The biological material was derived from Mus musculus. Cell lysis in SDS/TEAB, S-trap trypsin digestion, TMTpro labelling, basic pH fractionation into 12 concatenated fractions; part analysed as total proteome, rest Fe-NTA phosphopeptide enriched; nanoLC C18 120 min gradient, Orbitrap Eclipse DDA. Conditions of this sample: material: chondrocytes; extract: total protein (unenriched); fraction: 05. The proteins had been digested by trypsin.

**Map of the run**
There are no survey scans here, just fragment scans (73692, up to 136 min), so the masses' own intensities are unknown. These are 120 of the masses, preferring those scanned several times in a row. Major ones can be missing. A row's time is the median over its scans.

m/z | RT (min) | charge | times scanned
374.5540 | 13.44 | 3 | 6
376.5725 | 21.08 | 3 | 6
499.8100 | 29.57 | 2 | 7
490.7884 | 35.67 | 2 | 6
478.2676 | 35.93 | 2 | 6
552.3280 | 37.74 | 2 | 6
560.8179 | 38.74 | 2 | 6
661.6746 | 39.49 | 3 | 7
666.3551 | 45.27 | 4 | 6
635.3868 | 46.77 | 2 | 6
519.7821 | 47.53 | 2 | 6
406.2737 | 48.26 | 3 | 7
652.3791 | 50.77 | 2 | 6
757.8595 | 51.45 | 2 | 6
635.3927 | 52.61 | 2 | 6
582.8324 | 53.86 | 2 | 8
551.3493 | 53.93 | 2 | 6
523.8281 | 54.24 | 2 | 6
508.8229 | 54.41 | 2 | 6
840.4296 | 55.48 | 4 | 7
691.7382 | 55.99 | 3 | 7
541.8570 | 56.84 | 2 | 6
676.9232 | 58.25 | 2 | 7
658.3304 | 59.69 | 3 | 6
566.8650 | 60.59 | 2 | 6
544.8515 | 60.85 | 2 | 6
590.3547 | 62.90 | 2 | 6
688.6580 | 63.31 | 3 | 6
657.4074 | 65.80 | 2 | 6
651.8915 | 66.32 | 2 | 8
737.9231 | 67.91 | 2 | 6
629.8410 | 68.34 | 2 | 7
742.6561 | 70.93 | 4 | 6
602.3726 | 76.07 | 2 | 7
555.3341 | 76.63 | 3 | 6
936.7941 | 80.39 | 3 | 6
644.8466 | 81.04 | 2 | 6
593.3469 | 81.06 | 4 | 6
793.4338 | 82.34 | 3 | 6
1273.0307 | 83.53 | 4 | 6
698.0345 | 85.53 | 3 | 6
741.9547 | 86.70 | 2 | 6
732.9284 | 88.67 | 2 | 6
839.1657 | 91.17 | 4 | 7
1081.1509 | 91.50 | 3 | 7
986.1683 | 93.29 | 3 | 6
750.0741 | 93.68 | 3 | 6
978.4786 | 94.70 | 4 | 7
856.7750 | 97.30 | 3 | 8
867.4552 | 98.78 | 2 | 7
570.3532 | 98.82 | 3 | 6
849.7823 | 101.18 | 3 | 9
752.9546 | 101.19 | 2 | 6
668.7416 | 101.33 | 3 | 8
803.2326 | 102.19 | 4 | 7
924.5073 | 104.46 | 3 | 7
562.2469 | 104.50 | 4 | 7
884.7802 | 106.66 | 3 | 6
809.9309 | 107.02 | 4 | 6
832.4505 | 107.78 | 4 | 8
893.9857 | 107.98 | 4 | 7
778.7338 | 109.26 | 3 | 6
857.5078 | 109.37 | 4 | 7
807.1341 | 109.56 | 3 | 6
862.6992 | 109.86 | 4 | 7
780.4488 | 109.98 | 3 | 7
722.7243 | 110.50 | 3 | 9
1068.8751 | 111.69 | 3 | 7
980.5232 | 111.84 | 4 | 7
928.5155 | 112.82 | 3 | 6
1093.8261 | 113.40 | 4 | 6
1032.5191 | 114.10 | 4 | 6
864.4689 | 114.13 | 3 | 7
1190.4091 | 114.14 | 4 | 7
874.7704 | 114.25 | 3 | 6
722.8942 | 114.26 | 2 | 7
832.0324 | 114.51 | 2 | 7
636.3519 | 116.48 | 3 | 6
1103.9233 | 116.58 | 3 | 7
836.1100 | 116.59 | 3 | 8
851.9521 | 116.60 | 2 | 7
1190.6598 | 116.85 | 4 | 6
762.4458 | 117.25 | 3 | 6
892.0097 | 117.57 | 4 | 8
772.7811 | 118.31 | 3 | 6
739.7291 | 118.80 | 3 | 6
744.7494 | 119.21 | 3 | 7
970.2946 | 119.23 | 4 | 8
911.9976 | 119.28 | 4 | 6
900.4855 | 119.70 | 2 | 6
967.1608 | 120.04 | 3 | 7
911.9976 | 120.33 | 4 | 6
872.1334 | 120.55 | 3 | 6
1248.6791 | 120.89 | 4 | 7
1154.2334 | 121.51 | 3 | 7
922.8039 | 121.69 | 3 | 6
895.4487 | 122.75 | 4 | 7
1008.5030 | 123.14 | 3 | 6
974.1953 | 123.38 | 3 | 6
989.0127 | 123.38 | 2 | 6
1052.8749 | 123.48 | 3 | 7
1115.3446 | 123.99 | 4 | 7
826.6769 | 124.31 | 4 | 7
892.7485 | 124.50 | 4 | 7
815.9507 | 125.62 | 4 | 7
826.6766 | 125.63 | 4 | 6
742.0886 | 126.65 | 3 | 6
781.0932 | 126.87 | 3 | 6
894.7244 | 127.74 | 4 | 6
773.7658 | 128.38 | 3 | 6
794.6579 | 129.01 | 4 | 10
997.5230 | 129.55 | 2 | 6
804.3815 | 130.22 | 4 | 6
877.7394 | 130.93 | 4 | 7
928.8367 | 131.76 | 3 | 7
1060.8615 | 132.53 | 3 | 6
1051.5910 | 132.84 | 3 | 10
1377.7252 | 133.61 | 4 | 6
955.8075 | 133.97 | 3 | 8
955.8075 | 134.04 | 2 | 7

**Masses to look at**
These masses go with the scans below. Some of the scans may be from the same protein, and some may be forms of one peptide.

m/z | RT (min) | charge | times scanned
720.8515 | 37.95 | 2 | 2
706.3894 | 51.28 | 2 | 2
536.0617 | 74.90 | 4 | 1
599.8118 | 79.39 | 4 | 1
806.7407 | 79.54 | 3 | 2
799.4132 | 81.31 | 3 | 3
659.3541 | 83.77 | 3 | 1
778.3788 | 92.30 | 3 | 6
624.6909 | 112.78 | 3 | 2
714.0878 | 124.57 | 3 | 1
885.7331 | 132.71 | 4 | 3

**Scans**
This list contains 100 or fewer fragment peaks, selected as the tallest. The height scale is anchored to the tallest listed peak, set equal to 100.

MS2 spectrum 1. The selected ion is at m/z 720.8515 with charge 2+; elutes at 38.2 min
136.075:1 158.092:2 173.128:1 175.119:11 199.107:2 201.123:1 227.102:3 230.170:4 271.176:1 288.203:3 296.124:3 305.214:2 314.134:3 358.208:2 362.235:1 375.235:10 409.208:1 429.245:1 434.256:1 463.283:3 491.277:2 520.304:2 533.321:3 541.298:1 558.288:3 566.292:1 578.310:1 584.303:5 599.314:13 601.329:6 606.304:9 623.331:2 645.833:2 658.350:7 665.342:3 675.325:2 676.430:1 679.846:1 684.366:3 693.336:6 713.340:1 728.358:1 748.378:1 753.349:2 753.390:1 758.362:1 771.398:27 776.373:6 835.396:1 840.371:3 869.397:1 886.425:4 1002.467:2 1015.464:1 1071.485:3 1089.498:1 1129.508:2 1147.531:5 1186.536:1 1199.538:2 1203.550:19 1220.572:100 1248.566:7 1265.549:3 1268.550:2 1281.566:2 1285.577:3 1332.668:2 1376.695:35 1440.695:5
Shortlist:
- (+304.21)-GEDSM(+15.99)PESLR	confident, 99%
Interpreted peaks:
158.092  y1-17
175.119  y1
271.176  y2-17
288.203  y2
296.124  int PES-18
305.214  whole tag
314.134  int PES
358.208  y3-17
362.235  b1
375.235  y3
463.283  a2
491.277  b2
578.310  a3
584.303  y5-17
601.329  y5
606.304  b3
665.342  a4
675.325  b4-18
684.366  y6-64
693.336  b4
771.398  y7-64
776.373  b5-64
835.396  y7
840.371  b5
886.425  y8-64
1002.467  b7-64
1015.464  y9-64
1089.498  b8-64
1248.566  b9-18
1440.695  precursor

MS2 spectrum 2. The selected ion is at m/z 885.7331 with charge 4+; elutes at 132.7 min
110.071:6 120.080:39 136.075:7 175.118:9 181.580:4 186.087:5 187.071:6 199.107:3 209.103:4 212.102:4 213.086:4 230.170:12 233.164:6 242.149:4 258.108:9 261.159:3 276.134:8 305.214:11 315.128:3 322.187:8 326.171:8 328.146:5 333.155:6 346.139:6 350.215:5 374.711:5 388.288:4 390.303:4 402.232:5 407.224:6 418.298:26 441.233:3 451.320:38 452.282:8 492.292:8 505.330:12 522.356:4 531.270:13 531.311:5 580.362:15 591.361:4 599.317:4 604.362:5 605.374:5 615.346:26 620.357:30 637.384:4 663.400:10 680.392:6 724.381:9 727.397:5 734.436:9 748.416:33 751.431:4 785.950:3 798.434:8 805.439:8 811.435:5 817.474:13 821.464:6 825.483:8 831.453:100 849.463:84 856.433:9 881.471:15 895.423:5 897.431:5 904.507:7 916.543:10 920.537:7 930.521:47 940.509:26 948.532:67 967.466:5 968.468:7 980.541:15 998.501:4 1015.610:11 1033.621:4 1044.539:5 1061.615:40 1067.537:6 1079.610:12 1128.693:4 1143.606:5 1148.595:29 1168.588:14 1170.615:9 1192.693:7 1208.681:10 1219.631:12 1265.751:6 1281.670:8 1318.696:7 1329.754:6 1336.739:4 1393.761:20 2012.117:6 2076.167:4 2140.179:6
Shortlist:
- (+304.21)-LSDQTVLFQGAGEAALGIAHLVVM(+15.99)AM(+15.99)EK(+304.21)	confident, 99%
Interpreted peaks:
110.071  imm. H
120.080  imm. F
186.087  int QG
187.071  int GE
209.103  int AH
233.164  int LF-28
242.149  int ALG
258.108  int AGE
261.159  int LF
276.134  int FQ
305.214  whole tag
315.128  int GAGE
322.187  int IAH
333.155  int FQG
390.303  a1
418.298  b1
451.320  y1
505.330  b2
580.362  y2
620.357  b3
663.400  y3-64
724.381  y10-17(2+)
727.397  y3
734.436  y4-64
748.416  b4
798.434  y4
821.464  a5
831.453  b5-18
849.463  b5
881.471  precursor-17(4+)
920.537  a6
930.521  b6-18
948.532  b6
980.541  y6-64
1033.621  a7
1044.539  y6
1061.615  b7
1079.610  y7-64
1143.606  y7
1192.693  y8-64
1208.681  b8
1329.754  y9-64
1336.739  b9
1393.761  b10
2012.117  y17-64
2140.179  y19-64

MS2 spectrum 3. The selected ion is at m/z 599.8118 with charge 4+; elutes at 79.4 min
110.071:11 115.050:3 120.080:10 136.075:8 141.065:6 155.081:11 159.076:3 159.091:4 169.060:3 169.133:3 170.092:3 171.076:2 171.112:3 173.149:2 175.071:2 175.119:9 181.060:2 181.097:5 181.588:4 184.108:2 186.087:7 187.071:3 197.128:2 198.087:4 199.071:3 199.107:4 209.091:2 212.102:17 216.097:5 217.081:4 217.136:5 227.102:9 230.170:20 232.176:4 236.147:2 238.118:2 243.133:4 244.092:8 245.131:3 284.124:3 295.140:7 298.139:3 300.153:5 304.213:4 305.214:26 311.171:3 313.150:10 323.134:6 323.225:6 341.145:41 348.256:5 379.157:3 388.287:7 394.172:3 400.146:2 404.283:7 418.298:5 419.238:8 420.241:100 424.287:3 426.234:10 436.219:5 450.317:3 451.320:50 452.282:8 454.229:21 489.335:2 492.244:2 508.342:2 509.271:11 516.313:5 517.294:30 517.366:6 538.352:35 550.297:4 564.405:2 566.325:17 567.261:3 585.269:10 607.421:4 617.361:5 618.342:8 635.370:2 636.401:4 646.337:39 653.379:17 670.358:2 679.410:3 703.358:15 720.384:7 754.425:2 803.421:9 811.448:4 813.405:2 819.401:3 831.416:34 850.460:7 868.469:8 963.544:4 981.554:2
Shortlist:
- (+304.21)-DPEGQPGGELMLGGTDSK(+304.21)	confident, 99%
Interpreted peaks:
115.050  int GG
141.065  int GT-18
155.081  int PG
159.076  int GT
169.060  int EG-18
171.112  int LG
186.087  int GQ
187.071  int EG
198.087  int GGT-18
199.071  int TD-18
199.107  int PE-28
209.091  int PE-18
212.102  int PGG
216.097  int GGT
217.081  int TD
217.136  int LM-28
227.102  int PE
243.133  int EL
244.092  int GGE
245.131  int LM
284.124  int PEG
300.153  int GEL
305.214  whole tag
341.145  int PGGE
420.241  b1
451.320  y1
454.229  int PGGEL
517.294  b2
538.352  y2
585.269  int PGGELM
618.342  a3
635.370  y3-18
646.337  b3
653.379  y3
703.358  b4
754.425  y4
803.421  a5
811.448  y5
813.405  b5-18
831.416  b5
850.460  y6-18
868.469  y6
963.544  y7-18
981.554  y7

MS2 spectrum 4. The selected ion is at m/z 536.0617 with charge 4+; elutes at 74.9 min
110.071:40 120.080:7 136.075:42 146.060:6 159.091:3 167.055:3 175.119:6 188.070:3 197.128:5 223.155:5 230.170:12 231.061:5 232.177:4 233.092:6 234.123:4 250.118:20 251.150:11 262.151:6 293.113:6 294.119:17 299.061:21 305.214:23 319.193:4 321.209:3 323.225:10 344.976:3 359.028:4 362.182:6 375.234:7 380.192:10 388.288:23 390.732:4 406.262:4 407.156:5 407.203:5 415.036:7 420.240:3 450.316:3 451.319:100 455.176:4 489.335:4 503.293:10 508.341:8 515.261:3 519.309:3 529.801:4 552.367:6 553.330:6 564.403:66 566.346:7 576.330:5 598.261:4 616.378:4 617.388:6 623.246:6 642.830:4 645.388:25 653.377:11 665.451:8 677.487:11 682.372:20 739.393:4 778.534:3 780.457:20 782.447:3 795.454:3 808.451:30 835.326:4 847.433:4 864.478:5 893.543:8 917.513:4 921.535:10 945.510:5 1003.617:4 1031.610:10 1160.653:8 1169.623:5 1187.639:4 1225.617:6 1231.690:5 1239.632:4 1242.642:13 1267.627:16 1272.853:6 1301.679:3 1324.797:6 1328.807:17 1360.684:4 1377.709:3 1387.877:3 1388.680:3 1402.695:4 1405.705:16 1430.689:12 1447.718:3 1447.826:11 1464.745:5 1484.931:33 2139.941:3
Shortlist:
- NYELHPDK(+304.21)YILK(+304.21)	confident, 99%
Interpreted peaks:
110.071  imm. H
136.075  imm. Y
250.118  a2
305.214  whole tag
362.182  int ELH-18
380.192  int ELH
407.156  b3
451.319  y1
564.403  y2
642.830  b8-17(2+)
645.388  int PDK(+304.21)
677.487  y3
782.447  int HPDK(+304.21)
808.451  int PDK(+304.21)Y
921.535  int PDK(+304.21)YI
1272.853  y5
1301.679  b8
1387.877  y6
1447.718  b9-17
1464.745  b9
1484.931  y7

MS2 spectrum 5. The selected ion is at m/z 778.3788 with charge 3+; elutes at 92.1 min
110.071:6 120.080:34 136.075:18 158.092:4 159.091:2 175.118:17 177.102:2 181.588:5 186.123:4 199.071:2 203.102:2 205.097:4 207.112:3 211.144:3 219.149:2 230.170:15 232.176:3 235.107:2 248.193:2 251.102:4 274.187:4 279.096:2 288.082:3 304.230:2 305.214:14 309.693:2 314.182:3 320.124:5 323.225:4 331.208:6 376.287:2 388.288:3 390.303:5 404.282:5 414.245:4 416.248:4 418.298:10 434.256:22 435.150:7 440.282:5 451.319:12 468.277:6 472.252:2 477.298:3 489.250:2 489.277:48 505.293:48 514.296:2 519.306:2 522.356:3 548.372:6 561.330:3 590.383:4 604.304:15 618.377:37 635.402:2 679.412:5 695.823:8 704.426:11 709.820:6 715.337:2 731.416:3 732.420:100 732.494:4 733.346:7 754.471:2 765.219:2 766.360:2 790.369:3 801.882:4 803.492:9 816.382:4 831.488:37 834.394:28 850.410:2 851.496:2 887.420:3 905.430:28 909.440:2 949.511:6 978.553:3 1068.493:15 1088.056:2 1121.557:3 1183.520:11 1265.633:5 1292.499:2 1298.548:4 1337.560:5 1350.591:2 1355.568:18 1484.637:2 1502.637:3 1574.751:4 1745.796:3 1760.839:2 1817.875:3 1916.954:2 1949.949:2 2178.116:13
Shortlist:
- (+304.21)-EALNVFGDDYATEDGTGVR	confident, 99%
Interpreted peaks:
120.080  imm. F
136.075  imm. Y
158.092  y1-17
175.118  y1
177.102  int FG-28
205.097  int FG
207.112  int YA-28
235.107  int YA
251.102  int DY-28
274.187  y2
279.096  int DY
288.082  int GDD
305.214  whole tag
314.182  y3-17
320.124  int FGD
331.208  y3
414.245  y4-18
434.256  b1
435.150  int FGDD
472.252  y5-17
477.298  a2
489.277  y5
505.293  b2
590.383  a3
604.304  y6
618.377  b3
704.426  a4
715.337  y7-18
732.420  b4
733.346  y7
803.492  a5
816.382  y8-18
831.488  b5
834.394  y8
887.420  y9-18
905.430  y9
978.553  b6
1068.493  y10
1183.520  y11
1265.633  b9
1298.548  y12
1337.560  y13-18
1355.568  y13
1484.637  y14-18
1502.637  y14

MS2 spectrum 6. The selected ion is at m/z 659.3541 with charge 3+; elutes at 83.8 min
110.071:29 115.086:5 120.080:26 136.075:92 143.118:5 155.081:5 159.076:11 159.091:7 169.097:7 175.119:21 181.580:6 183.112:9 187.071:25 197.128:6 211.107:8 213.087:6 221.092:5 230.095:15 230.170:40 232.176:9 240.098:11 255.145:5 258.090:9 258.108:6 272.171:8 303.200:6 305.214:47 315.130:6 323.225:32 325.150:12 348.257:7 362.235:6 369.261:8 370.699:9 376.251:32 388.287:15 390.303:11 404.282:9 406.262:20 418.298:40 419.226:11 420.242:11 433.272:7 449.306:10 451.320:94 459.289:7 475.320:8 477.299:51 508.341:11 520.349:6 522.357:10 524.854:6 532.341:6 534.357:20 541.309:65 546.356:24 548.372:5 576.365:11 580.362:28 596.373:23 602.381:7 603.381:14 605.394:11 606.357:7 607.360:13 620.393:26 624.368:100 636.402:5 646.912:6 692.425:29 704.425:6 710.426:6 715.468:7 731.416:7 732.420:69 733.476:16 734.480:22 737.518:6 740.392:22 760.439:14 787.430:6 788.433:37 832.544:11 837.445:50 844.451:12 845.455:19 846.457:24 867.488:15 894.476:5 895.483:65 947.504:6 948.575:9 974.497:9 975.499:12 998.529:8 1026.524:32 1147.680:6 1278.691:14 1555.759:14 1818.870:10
Shortlist:
- (+304.21)-IQGEYMIPC(+57.02)EK(+304.21)	confident, 99%
Interpreted peaks:
136.075  imm. Y
305.214  whole tag
315.130  int QGE
370.699  y3(2+)
390.303  a1
418.298  b1
419.226  y4(2+)
451.320  y1
546.356  b2
580.362  y2
603.381  b3
704.425  a4
732.420  b4
740.392  y3
837.445  y4
867.488  a5
895.483  b5
998.529  a6
1026.524  b6

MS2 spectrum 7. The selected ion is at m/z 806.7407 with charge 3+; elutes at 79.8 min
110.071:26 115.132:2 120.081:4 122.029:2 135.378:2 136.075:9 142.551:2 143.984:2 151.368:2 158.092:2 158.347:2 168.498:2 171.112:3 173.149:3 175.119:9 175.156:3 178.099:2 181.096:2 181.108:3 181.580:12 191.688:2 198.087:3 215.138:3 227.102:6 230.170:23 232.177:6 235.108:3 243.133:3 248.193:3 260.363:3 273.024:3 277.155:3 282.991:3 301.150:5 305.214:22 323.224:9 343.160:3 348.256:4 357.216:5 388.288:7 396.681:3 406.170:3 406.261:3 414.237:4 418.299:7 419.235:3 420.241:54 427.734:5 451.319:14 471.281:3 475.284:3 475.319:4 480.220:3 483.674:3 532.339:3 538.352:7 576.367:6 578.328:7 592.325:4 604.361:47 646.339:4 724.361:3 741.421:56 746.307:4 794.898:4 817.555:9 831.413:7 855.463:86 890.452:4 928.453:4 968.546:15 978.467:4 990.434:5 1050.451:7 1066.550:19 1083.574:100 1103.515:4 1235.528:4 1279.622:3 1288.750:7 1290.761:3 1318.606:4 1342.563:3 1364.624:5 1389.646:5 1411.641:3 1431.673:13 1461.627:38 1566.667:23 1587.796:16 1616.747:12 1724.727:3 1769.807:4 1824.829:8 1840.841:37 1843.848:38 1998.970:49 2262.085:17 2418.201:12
Shortlist: no reliable match

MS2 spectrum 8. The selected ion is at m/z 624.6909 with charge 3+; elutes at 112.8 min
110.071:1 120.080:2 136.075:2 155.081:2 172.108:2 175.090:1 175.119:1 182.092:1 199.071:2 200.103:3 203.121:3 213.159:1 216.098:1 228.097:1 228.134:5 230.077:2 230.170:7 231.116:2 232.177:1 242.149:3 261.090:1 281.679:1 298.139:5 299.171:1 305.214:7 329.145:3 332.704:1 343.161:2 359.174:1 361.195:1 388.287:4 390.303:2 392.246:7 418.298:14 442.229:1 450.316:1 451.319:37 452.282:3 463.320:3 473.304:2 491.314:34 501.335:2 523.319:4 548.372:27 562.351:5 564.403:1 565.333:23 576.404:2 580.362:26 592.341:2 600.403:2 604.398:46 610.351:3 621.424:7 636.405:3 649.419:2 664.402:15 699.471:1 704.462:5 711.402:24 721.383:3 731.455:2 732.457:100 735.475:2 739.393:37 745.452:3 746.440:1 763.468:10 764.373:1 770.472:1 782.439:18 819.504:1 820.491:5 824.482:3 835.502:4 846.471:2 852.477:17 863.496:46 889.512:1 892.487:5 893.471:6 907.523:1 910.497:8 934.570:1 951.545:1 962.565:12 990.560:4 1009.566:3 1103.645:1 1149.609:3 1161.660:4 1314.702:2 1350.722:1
Shortlist:
- (+304.21)-SVLQMVQAMEK(+304.21)	confident, 99%
Interpreted peaks:
172.108  int QA-28
200.103  int QA
203.121  int MV-28
213.159  int VL
228.134  int VQ
231.116  int MV
242.149  int LQ
261.090  int ME
281.679  y2-18(2+)
299.171  int VQA
305.214  whole tag
359.174  int QMV
392.246  b1
451.319  y1
463.320  a2
473.304  b2-18
491.314  b2
562.351  y2-18
576.404  a3
580.362  y2
604.398  b3
704.462  a4
711.402  y3
732.457  b4
782.439  y4
835.502  a5
846.471  b5-17
863.496  b5
892.487  y5-18
893.471  y5-17
910.497  y5
934.570  a6
962.565  b6
1009.566  y6
1161.660  b8

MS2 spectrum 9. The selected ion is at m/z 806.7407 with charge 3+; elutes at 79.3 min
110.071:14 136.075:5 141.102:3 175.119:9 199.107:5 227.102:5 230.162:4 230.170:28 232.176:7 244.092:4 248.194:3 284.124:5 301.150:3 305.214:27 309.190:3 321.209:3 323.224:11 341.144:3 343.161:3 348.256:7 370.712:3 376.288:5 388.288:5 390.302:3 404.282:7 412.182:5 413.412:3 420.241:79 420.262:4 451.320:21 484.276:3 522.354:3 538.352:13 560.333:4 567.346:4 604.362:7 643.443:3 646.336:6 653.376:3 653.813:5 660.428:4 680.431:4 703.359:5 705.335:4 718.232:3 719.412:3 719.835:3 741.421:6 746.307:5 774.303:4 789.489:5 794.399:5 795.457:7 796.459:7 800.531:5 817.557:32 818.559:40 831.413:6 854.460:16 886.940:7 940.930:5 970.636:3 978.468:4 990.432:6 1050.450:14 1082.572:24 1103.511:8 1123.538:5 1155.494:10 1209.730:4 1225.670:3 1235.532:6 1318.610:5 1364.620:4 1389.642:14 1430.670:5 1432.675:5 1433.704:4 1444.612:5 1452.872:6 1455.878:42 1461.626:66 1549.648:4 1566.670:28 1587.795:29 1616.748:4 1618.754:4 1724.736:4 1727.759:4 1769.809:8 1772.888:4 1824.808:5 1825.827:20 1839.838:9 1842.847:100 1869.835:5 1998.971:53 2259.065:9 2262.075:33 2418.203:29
Against scan 3, the neutral mass is about 21.98 Da heavier. Shared peaks include that scan's b1, b3, b4, b5, y1, y2 and y3.
Shortlist:
- (+304.21)-DPEGQPGGELMLGGTDSK(+304.21) and a sodium ion in place of a proton (+21.982 Da), position not fixed by the fragments	probable, 90%
Interpreted peaks:
284.124  int PEG
305.214  whole tag
412.182  int PEGQ
420.241  b1
451.320  y1
538.352  y2
646.336  b3
653.376  y3
703.359  b4
794.399  y13(2+)
831.413  b5
886.940  y15(2+)
1225.670  y9
1587.795  y13
1772.888  y15
1998.971  y17
2418.203  precursor

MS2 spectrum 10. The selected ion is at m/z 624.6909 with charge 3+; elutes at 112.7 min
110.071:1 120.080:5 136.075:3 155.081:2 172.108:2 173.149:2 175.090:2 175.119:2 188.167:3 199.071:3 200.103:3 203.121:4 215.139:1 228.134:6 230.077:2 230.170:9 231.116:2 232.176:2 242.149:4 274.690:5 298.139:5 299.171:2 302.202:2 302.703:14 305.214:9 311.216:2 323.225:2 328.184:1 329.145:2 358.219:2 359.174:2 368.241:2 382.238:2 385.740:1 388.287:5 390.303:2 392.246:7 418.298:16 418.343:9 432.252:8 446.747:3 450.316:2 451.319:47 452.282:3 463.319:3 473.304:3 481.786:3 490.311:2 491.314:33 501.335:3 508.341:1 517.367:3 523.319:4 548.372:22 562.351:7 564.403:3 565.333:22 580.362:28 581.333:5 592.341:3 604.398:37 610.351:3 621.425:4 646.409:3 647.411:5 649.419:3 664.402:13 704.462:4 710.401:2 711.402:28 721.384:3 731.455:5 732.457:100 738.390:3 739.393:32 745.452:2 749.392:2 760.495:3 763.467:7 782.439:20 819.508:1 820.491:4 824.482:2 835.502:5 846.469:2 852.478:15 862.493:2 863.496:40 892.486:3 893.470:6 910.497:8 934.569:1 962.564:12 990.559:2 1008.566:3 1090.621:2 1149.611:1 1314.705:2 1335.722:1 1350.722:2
The same precursor as scan 8 and at about the same time. The peaks in common include that scan's b4, b5, b6, y1, y2, y3, y4 and y5.
Shortlist:
- (+304.21)-SVLQMVQAMEK(+304.21)	confident, 99%
Interpreted peaks:
172.108  int QA-28
200.103  int QA
203.121  int MV-28
228.134  int VQ
231.116  int MV
242.149  int LQ
299.171  int VQA
305.214  whole tag
359.174  int QMV
392.246  b1
446.747  y5-18(2+)
451.319  y1
463.319  a2
473.304  b2-18
491.314  b2
562.351  y2-18
580.362  y2
604.398  b3
704.462  a4
711.402  y3
732.457  b4
782.439  y4
835.502  a5
846.469  b5-17
863.496  b5
892.486  y5-18
893.470  y5-17
910.497  y5
934.569  a6
962.564  b6
1090.621  b7

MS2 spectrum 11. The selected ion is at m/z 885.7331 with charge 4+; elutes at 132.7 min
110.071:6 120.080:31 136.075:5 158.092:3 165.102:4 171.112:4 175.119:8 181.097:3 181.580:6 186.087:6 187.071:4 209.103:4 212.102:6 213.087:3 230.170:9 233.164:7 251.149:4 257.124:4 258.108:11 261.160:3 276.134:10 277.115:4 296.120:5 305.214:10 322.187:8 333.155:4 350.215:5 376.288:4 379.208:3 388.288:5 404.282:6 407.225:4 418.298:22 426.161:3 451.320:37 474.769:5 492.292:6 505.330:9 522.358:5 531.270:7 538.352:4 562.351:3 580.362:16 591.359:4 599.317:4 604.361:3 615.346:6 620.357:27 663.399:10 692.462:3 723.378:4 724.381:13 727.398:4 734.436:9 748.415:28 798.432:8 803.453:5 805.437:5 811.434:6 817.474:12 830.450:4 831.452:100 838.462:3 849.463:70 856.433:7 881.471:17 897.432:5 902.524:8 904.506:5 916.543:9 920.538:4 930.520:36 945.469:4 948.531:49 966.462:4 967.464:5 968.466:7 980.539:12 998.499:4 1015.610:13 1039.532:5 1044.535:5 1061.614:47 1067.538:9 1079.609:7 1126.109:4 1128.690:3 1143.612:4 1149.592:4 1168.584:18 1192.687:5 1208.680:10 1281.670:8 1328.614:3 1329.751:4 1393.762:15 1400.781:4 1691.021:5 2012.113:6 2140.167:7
The same precursor as scan 2 and at about the same time. The peaks in common include scan 2's b8, b10, y1, y2, y3, y4, y6 and y7.
Shortlist:
- (+304.21)-LSDQTVLFQGAGEAALGIAHLVVM(+15.99)AM(+15.99)EK(+304.21)	confident, 99%
Interpreted peaks:
110.071  imm. H
120.080  imm. F
158.092  int QG-28
171.112  int LG
186.087  int QG
187.071  int GE
209.103  int AH
233.164  int LF-28
251.149  int HL
257.124  int QGA
258.108  int AGE
261.160  int LF
276.134  int FQ
305.214  whole tag
322.187  int IAH
333.155  int FQG
379.208  int GIAH
418.298  b1
451.320  y1
505.330  b2
562.351  y2-18
580.362  y2
620.357  b3
663.399  y3-64
724.381  y10-17(2+)
727.398  y3
734.436  y4-64
748.415  b4
798.432  y4
831.452  b5-18
849.463  b5
881.471  precursor-17(4+)
920.538  a6
930.520  b6-18
945.469  y5
948.531  b6
980.539  y6-64
1044.535  y6
1061.614  b7
1079.609  y7-64
1143.612  y7
1192.687  y8-64
1208.680  b8
1329.751  y9-64
1393.762  b10
1400.781  y10-64
2012.113  y17-64
2140.167  y19-64

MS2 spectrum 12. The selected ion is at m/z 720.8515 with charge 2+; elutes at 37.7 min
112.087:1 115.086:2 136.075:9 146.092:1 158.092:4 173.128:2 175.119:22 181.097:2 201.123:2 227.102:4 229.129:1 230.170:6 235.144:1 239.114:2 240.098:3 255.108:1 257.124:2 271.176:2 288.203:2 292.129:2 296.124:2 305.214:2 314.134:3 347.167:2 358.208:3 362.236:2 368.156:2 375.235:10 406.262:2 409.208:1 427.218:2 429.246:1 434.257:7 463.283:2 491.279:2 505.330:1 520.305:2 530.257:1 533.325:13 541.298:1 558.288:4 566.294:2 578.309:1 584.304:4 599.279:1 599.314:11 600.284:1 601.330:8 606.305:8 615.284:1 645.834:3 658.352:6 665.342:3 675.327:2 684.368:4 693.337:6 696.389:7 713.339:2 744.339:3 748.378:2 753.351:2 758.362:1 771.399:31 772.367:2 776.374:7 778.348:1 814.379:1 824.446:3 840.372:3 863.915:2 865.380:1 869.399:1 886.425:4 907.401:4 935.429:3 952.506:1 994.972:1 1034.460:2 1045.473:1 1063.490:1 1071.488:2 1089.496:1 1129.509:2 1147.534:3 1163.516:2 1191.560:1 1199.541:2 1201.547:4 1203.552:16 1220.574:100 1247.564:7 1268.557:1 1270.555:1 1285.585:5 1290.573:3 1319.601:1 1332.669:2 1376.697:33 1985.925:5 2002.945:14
The same precursor as scan 1. Shared peaks include scan 1's b2, b3, b4, b5, y1, y2, y3 and y5.
Shortlist:
- (+304.21)-GEDSM(+15.99)PESLR	confident, 99%
Interpreted peaks:
112.087  imm. R-17
158.092  y1-17
175.119  y1
271.176  y2-17
288.203  y2
305.214  whole tag
358.208  y3-17
362.236  b1
375.235  y3
463.283  a2
491.279  b2
578.309  a3
584.304  y5-17
601.330  y5
606.305  b3
665.342  a4
675.327  b4-18
684.368  y6-64
693.337  b4
771.399  y7-64
776.374  b5-64
840.372  b5
886.425  y8-64
1089.496  b8-64

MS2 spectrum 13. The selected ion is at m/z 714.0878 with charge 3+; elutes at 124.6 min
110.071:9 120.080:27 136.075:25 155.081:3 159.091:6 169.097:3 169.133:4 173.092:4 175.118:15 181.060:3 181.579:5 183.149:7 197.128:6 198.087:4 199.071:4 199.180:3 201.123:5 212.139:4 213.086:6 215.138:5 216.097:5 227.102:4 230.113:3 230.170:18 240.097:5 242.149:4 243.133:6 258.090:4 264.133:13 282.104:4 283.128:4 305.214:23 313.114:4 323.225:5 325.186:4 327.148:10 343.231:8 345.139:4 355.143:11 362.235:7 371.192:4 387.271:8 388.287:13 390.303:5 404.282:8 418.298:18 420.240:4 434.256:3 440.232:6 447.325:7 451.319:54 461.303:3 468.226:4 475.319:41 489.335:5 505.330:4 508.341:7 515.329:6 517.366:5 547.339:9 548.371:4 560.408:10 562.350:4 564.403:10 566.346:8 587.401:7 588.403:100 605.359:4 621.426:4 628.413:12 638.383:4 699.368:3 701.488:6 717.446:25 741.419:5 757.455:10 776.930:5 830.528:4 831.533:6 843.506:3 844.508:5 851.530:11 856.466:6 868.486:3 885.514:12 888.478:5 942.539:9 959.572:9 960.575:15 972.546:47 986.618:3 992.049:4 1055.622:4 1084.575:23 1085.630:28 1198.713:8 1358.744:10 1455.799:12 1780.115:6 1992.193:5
Shortlist:
- (+304.21)-GLLPPC(+57.02)IISQELQVLR	confident, 99%
Interpreted peaks:
175.118  y1
305.214  whole tag
345.139  int SQE
355.143  int PPC(+57.02)
362.235  b1
371.192  int QEL
387.271  y3
434.256  y7-18(2+)
447.325  a2
468.226  int LPPC(+57.02)
475.319  b2
515.329  y4
560.408  a3
588.403  b3
628.413  y5
757.455  y6
776.930  y13(2+)
868.486  y7-17
885.514  y7
942.539  b6
972.546  y8
1055.622  b7
1085.630  y9
1198.713  y10
1358.744  y11
1455.799  y12

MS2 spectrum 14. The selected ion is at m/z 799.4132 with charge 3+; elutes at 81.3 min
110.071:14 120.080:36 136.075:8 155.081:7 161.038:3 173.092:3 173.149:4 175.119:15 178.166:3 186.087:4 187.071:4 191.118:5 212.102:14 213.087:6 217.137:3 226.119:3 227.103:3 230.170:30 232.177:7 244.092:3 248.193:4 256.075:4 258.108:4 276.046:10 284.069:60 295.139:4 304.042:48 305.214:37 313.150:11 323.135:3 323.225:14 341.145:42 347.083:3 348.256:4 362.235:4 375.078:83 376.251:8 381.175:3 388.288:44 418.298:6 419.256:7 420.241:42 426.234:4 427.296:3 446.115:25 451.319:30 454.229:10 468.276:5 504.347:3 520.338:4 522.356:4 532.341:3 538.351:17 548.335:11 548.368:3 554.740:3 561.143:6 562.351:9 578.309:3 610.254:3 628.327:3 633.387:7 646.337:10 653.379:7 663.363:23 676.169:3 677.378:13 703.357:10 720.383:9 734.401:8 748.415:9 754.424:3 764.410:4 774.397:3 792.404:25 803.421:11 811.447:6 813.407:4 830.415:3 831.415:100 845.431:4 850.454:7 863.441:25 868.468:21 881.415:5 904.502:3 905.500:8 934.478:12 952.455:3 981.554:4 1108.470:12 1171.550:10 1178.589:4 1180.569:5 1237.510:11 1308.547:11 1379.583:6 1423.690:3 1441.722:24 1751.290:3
Same neutral mass as scan 3, at another charge, but 2 min later. Recurring here: scan 3's b5, y1, y2, y3, y4, y5, y6 and y7.
Shortlist:
- (+304.21)-DPEGQPGGELMLGGTDSK(+304.21)	confident, 99%
Interpreted peaks:
212.102  int PGG
244.092  int GGE
305.214  whole tag
341.145  int PGGE
420.241  b1
451.319  y1
454.229  int PGGEL
520.338  y2-18
538.351  y2
628.327  b3-18
646.337  b3
653.379  y3
703.357  b4
754.424  y4
803.421  a5
811.447  y5
813.407  b5-18
831.415  b5
850.454  y6-18
868.468  y6
981.554  y7
1171.550  b9

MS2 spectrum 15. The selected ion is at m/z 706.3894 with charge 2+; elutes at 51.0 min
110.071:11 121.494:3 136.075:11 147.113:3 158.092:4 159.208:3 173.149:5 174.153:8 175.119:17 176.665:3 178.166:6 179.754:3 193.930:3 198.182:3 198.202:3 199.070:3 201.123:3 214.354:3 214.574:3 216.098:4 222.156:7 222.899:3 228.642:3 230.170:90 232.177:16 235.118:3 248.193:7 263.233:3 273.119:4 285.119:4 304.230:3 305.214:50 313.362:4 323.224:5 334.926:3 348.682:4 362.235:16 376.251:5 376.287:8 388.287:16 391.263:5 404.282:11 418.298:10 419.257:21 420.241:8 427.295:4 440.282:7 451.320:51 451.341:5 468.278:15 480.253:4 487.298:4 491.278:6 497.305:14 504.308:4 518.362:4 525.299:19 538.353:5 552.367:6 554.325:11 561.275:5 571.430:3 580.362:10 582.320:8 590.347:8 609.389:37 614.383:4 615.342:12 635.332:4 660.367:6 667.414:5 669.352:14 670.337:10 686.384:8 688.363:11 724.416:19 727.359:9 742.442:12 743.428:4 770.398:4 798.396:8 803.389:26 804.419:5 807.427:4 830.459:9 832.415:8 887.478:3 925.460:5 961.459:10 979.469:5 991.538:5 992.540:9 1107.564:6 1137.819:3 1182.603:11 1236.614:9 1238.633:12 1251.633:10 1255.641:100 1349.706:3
Shortlist:
- (+304.21)-YSDGAYK(+304.21)	probable, 90%
Interpreted peaks:
136.075  imm. Y
305.214  whole tag
440.282  a1
451.320  y1
468.278  b1
614.383  y2
667.414  y3-18
670.337  b3
727.359  b4
742.442  y4
770.398  a5
798.396  b5
961.459  b6

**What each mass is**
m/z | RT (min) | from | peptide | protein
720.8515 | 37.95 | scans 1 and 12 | (+304.21)-GEDSM(+15.99)PESLR | Gale
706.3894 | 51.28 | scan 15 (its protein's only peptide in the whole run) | (+304.21)-YSDGAYK(+304.21) | Cmtm3 (rests on one peptide)
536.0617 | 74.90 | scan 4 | NYELHPDK(+304.21)YILK(+304.21) | Ctsd
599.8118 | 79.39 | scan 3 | (+304.21)-DPEGQPGGELMLGGTDSK(+304.21) | Ctsd
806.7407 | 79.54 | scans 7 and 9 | (+304.21)-DPEGQPGGELMLGGTDSK(+304.21) + a sodium ion in place of a proton (+21.982 Da) (site open) | Ctsd
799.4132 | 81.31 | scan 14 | (+304.21)-DPEGQPGGELMLGGTDSK(+304.21) | Ctsd
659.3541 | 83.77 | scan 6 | (+304.21)-IQGEYMIPC(+57.02)EK(+304.21) | Ctsd
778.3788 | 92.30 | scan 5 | (+304.21)-EALNVFGDDYATEDGTGVR | Gale
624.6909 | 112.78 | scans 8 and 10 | (+304.21)-SVLQMVQAMEK(+304.21) | Gale
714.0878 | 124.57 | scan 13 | (+304.21)-GLLPPC(+57.02)IISQELQVLR | Me1
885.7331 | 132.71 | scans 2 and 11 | (+304.21)-LSDQTVLFQGAGEAALGIAHLVVM(+15.99)AM(+15.99)EK(+304.21) | Me1

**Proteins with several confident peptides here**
- Scans 1, 5, 8, 10 and 12: 3 peptides of UDP-glucose 4-epimerase (Gale, Q8R059). These scans cover residues 40-49, 220-238 and 275-285 of its 347 residues.
- Scans 2, 11 and 13: 2 peptides of NADP-dependent malic enzyme (Me1, P06801). These scans cover residues 42-57 and 292-319 of its 572 residues.
- Scans 3, 4, 6, 9 and 14: 3 peptides of Cathepsin D (Ctsd, P18242). These scans cover residues 234-251, 319-329 and 344-355 of its 410 residues.